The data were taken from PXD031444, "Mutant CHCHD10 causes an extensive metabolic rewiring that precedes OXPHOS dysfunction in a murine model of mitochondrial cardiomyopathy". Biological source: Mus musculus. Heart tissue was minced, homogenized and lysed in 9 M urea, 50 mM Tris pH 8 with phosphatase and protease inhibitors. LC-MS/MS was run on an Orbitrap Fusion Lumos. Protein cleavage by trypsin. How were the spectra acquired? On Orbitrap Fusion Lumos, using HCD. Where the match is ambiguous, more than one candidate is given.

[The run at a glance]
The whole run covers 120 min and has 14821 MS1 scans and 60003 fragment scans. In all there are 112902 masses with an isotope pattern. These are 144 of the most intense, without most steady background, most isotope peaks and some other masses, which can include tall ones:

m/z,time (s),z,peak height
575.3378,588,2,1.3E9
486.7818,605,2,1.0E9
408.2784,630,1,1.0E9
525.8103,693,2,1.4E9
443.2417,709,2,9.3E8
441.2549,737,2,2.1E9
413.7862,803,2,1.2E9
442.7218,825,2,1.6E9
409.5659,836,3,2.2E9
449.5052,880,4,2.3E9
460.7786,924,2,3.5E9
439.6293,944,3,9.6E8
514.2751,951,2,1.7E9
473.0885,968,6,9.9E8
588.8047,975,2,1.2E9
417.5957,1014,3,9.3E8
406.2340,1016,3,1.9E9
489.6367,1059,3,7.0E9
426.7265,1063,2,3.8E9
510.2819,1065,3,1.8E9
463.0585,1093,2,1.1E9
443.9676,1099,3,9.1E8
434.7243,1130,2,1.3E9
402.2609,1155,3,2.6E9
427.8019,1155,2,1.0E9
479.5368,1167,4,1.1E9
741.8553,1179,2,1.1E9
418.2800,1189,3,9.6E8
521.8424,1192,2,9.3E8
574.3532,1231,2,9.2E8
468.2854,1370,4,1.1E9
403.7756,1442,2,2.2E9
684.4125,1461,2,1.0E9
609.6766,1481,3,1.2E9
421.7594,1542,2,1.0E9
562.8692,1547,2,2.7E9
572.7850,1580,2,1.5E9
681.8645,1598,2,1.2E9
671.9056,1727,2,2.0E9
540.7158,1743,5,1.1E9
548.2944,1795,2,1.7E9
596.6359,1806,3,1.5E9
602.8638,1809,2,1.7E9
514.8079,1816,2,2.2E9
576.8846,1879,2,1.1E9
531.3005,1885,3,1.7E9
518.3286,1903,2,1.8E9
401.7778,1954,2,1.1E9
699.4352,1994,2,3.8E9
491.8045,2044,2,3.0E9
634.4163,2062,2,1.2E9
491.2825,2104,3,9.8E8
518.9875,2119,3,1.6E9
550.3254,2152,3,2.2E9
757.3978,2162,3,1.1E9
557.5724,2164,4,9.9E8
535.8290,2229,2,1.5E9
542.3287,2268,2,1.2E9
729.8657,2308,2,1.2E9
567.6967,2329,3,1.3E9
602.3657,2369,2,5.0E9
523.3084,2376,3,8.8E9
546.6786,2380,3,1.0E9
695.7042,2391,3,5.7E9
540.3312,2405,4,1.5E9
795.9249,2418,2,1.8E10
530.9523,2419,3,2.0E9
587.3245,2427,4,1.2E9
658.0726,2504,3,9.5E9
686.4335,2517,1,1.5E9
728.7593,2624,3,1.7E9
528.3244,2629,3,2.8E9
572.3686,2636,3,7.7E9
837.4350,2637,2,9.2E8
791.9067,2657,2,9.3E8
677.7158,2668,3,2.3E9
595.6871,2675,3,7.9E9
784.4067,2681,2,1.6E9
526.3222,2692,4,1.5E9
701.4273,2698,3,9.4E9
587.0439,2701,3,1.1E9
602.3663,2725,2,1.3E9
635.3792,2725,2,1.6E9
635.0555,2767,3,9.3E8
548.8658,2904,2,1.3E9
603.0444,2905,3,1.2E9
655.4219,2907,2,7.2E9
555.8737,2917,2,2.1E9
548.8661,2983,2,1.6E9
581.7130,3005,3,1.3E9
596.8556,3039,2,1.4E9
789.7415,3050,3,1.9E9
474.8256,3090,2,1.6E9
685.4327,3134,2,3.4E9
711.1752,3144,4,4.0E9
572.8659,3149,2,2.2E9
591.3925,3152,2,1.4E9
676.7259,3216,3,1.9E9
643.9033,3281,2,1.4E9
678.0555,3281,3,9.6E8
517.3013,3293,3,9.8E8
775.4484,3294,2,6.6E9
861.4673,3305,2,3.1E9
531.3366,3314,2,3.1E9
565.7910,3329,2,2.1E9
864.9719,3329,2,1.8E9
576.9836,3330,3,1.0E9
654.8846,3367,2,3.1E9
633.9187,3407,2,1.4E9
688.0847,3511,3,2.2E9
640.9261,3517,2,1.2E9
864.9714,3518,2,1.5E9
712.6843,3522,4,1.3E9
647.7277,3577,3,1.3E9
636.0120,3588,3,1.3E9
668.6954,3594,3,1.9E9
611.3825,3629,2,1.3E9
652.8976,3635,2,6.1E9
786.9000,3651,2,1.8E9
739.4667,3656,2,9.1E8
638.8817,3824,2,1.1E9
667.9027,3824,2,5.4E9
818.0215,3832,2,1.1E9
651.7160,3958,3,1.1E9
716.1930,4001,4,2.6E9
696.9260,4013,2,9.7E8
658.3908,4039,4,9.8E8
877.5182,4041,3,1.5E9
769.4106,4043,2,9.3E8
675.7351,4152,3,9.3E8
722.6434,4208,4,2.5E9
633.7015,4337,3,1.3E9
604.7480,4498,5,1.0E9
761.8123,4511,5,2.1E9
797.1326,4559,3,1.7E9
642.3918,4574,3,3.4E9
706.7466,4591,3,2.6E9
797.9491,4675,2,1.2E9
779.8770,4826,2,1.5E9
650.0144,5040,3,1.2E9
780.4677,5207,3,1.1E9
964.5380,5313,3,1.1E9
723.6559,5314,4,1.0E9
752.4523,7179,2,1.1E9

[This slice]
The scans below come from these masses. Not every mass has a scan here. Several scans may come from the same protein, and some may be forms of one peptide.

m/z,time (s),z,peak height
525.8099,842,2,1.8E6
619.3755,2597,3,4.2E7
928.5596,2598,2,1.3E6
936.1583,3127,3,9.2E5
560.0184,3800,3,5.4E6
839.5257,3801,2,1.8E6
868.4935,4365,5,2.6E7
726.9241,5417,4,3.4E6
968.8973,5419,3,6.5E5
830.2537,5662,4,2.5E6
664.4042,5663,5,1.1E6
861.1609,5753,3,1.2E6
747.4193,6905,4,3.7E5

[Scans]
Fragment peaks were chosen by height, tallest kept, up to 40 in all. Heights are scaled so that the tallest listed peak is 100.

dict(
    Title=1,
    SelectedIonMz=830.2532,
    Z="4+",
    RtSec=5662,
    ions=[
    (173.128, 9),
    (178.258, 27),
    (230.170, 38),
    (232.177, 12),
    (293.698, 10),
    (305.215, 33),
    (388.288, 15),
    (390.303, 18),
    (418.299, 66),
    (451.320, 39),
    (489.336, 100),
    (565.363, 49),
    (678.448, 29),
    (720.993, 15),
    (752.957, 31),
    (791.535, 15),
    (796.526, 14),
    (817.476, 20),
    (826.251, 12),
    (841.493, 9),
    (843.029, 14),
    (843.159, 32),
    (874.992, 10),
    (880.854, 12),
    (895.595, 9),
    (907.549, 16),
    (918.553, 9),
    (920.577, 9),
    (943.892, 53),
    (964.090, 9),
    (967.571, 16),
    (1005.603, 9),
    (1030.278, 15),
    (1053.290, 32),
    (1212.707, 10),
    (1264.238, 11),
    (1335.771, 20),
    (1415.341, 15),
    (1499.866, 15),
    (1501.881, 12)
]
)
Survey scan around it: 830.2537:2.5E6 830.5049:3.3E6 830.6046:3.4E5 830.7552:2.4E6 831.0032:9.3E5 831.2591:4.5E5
Top hit: [TMTpro]-LAPPLVIK[TMTpro]EDEIRESVEIINK[TMTpro] (99%)
Interpreted peaks: cleaved tag 305.215; a1 390.303; b1 418.299; y1 451.320; b2 489.336; y2 565.363; y3 678.448; b8(2+) 720.993; y10(2+) 752.957; y4 791.535; b5 796.526; y11(2+) 817.476; y16(3+) 841.493; b10(2+) 843.029; b17(3+) 843.159; y12(2+) 874.992; b18(3+) 880.854; b6 895.595; b11(2+) 907.549; b19(3+) 918.553; y5 920.577; y19(3+) 943.892; b12(2+) 964.090; y20(3+) 967.571; b17(2+) 1264.238; y19(2+) 1415.341

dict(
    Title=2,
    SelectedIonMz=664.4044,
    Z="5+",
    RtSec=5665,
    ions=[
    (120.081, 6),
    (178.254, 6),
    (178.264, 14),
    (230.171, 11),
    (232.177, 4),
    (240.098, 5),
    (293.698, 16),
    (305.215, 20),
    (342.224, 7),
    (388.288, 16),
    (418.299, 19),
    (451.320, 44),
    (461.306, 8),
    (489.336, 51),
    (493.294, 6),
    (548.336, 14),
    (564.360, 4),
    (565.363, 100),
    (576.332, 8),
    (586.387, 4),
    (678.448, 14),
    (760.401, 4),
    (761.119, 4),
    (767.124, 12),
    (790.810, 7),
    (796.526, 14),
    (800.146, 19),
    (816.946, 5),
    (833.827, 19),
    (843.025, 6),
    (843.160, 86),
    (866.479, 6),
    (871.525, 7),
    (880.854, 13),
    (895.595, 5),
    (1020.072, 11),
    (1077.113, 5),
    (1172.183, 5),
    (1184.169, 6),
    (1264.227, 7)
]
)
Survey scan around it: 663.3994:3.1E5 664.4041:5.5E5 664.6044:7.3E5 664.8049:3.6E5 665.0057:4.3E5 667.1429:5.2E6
Same neutral mass as scan 1, at another charge and at about the same time. The peaks in common include that scan's b6, b10(2+), b17(2+), b17(3+), b18(3+), y1, y2 and y3.
Top hit: [TMTpro]-LAPPLVIK[TMTpro]EDEIRESVEIINK[TMTpro] (99%)
Interpreted peaks: cleaved tag 305.215; b1 418.299; y1 451.320; b2 489.336; y2-NH3 548.336; y2 565.363; b3 586.387; y3 678.448; b15(3+) 767.124; b5 796.526; b16(3+) 800.146; b10(2+) 843.025; b17(3+) 843.160; y12-NH3(2+) 866.479; b18(3+) 880.854; b6 895.595; b17(2+) 1264.227

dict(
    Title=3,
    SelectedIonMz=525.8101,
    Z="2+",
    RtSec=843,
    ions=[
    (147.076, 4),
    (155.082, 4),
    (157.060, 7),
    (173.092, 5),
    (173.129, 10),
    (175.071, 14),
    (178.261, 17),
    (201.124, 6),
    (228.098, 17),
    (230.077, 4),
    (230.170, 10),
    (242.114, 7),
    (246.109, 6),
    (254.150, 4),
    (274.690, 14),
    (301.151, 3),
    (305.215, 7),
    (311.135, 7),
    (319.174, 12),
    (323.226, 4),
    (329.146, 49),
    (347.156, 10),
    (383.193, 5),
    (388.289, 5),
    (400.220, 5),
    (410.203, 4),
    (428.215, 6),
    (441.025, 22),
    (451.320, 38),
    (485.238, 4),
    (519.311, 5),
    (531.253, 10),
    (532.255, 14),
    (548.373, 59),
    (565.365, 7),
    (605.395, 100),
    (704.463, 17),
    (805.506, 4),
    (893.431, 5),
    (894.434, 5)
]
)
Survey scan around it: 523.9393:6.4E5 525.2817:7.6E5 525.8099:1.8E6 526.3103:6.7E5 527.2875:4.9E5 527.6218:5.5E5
Top hit: SSATVGPK[TMTpro] (99%)
Interpreted peaks: a2 147.076; internal GP 155.082; b2-H2O 157.060; internal AT 173.092; internal TV-CO 173.129; b2 175.071; internal TV 201.124; b3-H2O 228.098; b3 246.109; internal VGP 254.150; cleaved tag 305.215; b4-H2O 329.146; b4 347.156; b5-H2O 428.215; y1 451.320; b6-H2O 485.238; y2 548.373; y3 605.395; y4 704.463; y5 805.506

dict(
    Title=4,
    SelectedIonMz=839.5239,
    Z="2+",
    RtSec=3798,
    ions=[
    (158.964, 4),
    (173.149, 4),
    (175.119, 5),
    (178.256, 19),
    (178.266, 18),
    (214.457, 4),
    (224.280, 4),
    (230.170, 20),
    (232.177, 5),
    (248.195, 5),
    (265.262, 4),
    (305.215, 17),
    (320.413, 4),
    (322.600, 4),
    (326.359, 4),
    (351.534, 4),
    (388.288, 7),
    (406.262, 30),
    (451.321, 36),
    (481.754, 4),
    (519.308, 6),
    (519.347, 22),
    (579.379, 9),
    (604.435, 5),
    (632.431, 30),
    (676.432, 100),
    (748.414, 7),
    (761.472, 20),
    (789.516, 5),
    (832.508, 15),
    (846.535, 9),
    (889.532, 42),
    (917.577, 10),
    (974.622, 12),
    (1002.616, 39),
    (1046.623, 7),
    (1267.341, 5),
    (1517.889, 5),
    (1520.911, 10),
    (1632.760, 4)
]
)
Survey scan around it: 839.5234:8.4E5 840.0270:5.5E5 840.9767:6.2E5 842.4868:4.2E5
Top hit: [TMTpro]-TLIEAGLPQK[TMTpro] (99%)
Interpreted peaks: cleaved tag 305.215; b1 406.262; y1 451.321; b2 519.347; y2 579.379; a3 604.435; b3 632.431; y3 676.432; b4 761.472; y4 789.516; b5 832.508; y5 846.535; b6 889.532; y6 917.577; a7 974.622; b7 1002.616; y7 1046.623

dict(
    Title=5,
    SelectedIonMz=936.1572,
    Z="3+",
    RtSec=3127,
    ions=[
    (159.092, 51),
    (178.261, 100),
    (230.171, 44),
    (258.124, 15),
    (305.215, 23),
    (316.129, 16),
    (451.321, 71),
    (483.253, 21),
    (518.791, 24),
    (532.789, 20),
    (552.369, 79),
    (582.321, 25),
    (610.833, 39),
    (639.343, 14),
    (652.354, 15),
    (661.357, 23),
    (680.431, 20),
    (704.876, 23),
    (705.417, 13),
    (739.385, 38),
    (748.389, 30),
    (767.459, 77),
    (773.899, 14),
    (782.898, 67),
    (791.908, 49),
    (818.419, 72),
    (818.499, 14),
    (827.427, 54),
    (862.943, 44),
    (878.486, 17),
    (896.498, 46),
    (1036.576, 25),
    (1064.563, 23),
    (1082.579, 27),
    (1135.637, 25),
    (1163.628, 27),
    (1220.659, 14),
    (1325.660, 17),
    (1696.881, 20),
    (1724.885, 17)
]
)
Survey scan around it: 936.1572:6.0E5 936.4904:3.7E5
Top hit: [TMTpro]-RLAC[Carbamidomethyl]C[Carbamidomethyl]VVGTSSSAAWESQTK[TMTpro] (99%)
Interpreted peaks: immonium W 159.092; internal AW 258.124; cleaved tag 305.215; internal WE 316.129; y1 451.321; b5(2+) 483.253; b6(2+) 532.789; y2 552.369; b7(2+) 582.321; b8(2+) 610.833; b9-H2O(2+) 652.354; b9(2+) 661.357; y3 680.431; b10(2+) 704.876; b11-H2O(2+) 739.385; b11(2+) 748.389; y4 767.459; b12-H2O(2+) 782.898; b12(2+) 791.908; b13-H2O(2+) 818.419; b13(2+) 827.427; b14(2+) 862.943; y5-H2O 878.486; y5 896.498; a6 1036.576; b6 1064.563; y6 1082.579; a7 1135.637; b7 1163.628; b8 1220.659; a14 1696.881; b14 1724.885

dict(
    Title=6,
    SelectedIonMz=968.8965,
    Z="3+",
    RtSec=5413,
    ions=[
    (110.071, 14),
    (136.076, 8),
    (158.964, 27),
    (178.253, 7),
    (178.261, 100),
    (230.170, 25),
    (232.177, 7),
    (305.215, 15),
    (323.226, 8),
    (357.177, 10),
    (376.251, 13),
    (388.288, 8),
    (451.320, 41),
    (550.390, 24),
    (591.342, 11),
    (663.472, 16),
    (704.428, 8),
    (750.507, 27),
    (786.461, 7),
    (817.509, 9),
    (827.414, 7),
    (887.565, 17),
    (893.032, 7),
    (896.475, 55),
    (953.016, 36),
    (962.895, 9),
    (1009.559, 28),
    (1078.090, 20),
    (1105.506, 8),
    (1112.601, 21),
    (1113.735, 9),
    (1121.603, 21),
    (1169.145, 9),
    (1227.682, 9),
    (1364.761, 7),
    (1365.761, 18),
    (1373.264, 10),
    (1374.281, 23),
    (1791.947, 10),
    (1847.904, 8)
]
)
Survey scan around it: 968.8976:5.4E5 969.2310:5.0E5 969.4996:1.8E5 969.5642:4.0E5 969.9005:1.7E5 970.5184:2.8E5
Top hit: [TMTpro]-AQSLLSTDREASIDILHSIVK[TMTpro] (99%)
Interpreted peaks: immonium H 110.071; cleaved tag 305.215; b1 376.251; y1 451.320; y2 550.390; b3 591.342; y3 663.472; b4 704.428; y4 750.507; b5 817.509; y5 887.565; y13(2+) 893.032; b14(2+) 896.475; b15(2+) 953.016; precursor-H2O(3+) 962.895; b16(2+) 1009.559; b17(2+) 1078.090; b18-H2O(2+) 1112.601; y7 1113.735; b18(2+) 1121.603; b19-H2O(2+) 1169.145; b20(2+) 1227.682; b14 1791.947

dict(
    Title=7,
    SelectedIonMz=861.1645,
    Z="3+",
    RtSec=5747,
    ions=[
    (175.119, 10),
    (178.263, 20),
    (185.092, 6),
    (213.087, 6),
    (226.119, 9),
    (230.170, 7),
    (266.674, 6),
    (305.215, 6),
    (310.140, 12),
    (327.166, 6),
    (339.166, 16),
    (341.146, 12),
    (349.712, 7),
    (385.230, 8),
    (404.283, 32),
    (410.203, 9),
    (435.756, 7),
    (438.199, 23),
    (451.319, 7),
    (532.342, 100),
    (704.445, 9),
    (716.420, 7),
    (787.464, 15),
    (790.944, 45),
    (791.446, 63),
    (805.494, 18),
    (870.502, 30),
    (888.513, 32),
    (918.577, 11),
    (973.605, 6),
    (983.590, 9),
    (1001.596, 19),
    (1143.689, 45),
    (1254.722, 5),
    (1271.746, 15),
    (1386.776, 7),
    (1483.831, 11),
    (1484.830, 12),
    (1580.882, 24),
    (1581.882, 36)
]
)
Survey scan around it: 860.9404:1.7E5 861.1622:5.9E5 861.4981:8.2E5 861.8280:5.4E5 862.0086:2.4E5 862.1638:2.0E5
Top hit: [TMTpro]-VQPSATLPPDQPQITGLVLFR (99%)
Interpreted peaks: y1 175.119; internal PS 185.092; internal PD 213.087; internal QP 226.119; cleaved tag 305.215; internal PPD 310.140; internal PDQ 341.146; b1 404.283; internal PPDQ 438.199; b2 532.342; y6 704.445; b4 716.420; b5 787.464; y14(2+) 790.944; y14(2+)+i 791.446; y7 805.494; b6-H2O 870.502; b6 888.513; y8 918.577; a7 973.605; b7-H2O 983.590; b7 1001.596; y10 1143.689; y11-NH3 1254.722; y11 1271.746; y12 1386.776; y13 1483.831; y13+i 1484.830; y14 1580.882; y14+i 1581.882

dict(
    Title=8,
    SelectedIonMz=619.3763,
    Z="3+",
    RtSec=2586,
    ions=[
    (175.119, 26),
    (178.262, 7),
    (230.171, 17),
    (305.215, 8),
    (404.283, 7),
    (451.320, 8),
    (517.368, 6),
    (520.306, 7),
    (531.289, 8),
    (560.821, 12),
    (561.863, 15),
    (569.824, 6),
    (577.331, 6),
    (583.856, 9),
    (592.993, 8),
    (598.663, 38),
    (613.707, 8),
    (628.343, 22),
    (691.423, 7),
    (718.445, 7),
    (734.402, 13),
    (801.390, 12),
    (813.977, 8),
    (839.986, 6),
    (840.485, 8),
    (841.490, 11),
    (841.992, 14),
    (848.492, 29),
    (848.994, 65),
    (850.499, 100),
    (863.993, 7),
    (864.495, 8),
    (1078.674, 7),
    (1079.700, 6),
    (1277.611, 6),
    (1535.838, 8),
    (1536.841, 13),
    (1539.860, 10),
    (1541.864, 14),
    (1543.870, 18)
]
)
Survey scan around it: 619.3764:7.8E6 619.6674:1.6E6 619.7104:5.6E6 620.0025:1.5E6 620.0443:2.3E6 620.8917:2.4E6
Top hit: [TMTpro]-SQVDK[TMTpro]LTLTSR (99%)
Interpreted peaks: y1 175.119; cleaved tag 305.215; b2 520.306; y7(2+) 561.863; y5 577.331; b5(2+) 583.856; b4 734.402

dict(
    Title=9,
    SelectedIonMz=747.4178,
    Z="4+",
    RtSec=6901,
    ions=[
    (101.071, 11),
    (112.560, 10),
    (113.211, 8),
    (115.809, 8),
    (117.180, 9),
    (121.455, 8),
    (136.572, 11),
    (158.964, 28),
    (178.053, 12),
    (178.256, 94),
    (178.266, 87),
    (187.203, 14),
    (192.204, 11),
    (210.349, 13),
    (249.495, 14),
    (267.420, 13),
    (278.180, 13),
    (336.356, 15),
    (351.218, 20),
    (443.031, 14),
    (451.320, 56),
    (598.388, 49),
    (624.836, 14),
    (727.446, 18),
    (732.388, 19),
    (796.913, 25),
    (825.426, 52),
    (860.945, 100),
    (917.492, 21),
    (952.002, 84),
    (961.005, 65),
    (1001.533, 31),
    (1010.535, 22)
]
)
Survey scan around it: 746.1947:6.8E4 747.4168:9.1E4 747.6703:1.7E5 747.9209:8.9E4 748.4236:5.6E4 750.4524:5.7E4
Top hit: [TMTpro]-AIDALREFNEEGALSVLQQFK[TMTpro] (90%)
Interpreted peaks: immonium Q 101.071; y1 451.320; y2 598.388; b10(2+) 732.388; b11(2+) 796.913; b12(2+) 825.426; b13(2+) 860.945; b14(2+) 917.492; b15-H2O(2+) 952.002; b15(2+) 961.005; b16-H2O(2+) 1001.533; b16(2+) 1010.535

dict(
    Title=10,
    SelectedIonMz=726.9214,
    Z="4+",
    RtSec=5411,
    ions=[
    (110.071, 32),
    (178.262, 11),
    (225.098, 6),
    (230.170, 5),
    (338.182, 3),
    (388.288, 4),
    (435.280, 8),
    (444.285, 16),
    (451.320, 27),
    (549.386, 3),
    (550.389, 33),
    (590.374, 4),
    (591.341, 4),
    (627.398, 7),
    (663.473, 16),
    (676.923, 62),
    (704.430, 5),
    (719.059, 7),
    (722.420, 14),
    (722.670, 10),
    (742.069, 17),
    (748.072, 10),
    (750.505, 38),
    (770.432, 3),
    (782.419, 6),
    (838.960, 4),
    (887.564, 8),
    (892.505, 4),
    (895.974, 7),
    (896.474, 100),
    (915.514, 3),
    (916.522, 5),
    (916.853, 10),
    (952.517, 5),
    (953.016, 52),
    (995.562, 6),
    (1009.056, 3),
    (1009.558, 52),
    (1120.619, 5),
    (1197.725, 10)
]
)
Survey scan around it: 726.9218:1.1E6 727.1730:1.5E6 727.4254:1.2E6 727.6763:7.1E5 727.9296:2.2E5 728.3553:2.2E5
Same neutral mass as scan 6, in a different charge state and at about the same time. Shared peaks include scan 6's b14(2+), b15(2+), b16(2+), y1, y2, y3, y4 and y5.
Top hit: [TMTpro]-AQSLLSTDREASIDILHSIVK[TMTpro] (99%)
Interpreted peaks: immonium H 110.071; internal HS 225.098; internal LHS 338.182; y5-H2O(2+) 435.280; y5(2+) 444.285; y1 451.320; y2 550.389; b3 591.341; y3 663.473; b4 704.430; b17(3+) 719.059; precursor-H2O(4+) 722.420; precursor-NH3(4+) 722.670; b18(3+) 748.072; y4 750.505; b12(2+) 782.419; b13(2+) 838.960; y5 887.564; b14(2+) 896.474; b15(2+) 953.016; b16(2+) 1009.558; b8 1120.619

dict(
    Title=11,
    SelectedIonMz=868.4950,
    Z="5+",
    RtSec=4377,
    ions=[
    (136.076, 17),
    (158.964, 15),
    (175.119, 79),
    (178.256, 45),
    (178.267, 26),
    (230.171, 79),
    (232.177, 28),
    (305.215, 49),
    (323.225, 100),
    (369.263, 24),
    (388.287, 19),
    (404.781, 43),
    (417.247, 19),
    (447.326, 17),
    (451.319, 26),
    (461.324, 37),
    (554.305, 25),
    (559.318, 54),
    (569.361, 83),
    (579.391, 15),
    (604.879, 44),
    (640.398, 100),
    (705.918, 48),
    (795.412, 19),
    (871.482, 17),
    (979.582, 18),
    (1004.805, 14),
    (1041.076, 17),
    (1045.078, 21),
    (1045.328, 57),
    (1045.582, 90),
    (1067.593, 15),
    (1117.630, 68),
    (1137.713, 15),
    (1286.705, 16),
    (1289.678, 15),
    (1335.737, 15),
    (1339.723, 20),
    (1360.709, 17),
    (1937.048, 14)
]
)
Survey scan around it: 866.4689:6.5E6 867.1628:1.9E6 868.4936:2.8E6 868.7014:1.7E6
Top hit: unidentified

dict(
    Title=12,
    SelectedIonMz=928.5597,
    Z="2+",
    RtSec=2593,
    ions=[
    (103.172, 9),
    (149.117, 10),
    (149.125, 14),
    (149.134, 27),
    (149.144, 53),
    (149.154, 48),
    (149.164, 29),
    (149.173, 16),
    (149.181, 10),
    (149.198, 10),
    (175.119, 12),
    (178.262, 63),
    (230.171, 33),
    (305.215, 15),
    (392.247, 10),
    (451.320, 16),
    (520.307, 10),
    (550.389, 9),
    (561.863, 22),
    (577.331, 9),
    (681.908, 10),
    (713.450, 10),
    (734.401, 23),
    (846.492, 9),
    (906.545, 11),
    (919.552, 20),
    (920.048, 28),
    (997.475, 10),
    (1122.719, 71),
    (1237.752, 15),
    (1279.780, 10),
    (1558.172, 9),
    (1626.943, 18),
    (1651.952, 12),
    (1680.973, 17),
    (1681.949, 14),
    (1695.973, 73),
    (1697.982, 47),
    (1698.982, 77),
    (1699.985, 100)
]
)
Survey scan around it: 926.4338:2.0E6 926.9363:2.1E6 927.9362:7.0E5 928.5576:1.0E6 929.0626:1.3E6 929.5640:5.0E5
Same neutral mass as scan 8, at another charge and at about the same time. The peaks in common include scan 8's b2, b4, y1, y5 and y7(2+).
Top hit: [TMTpro]-SQVDK[TMTpro]LTLTSR (99%)
Interpreted peaks: y1 175.119; cleaved tag 305.215; b1 392.247; b2 520.307; y7(2+) 561.863; y5 577.331; b4 734.401; precursor-H2O(2+) 919.552; precursor-NH3(2+) 920.048; y7 1122.719; y8 1237.752; b6 1279.780

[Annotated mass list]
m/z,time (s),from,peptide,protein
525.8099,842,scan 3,SSATVGPK[TMTpro],H2ax
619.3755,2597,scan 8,[TMTpro]-SQVDK[TMTpro]LTLTSR,Oat
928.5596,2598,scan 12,[TMTpro]-SQVDK[TMTpro]LTLTSR,Oat
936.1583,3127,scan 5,[TMTpro]-RLAC[Carbamidomethyl]C[Carbamidomethyl]VVGTSSSAAWESQTK[TMTpro],Sod3
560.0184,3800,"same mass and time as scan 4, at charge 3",[TMTpro]-TLIEAGLPQK[TMTpro],Hnrnpr
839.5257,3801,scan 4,[TMTpro]-TLIEAGLPQK[TMTpro],Hnrnpr
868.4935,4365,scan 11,unknown,-
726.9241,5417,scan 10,[TMTpro]-AQSLLSTDREASIDILHSIVK[TMTpro],Psmd11
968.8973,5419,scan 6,[TMTpro]-AQSLLSTDREASIDILHSIVK[TMTpro],Psmd11
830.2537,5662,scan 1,[TMTpro]-LAPPLVIK[TMTpro]EDEIRESVEIINK[TMTpro],Oat
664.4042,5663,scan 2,[TMTpro]-LAPPLVIK[TMTpro]EDEIRESVEIINK[TMTpro],Oat
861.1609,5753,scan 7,[TMTpro]-VQPSATLPPDQPQITGLVLFR,Sod3
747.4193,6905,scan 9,[TMTpro]-AIDALREFNEEGALSVLQQFK[TMTpro],Hnrnpr

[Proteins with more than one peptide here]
- Scans 1, 2, 8 and 12: 2 peptides of Ornithine aminotransferase, mitochondrial (Oat, P29758). These scans cover residues 103-113 and 414-434 of its 439 residues.
- Scans 4 and 9: 2 peptides of Heterogeneous nuclear ribonucleoprotein Q (Hnrnpr, Q8VHM5). These scans cover residues 32-41 and 64-84 of its 632 residues.
- Scans 5 and 7: 2 peptides of Extracellular superoxide dismutase [Cu-Zn] (Sod3, O09164). These scans cover residues 79-99 and 218-237 of its 251 residues.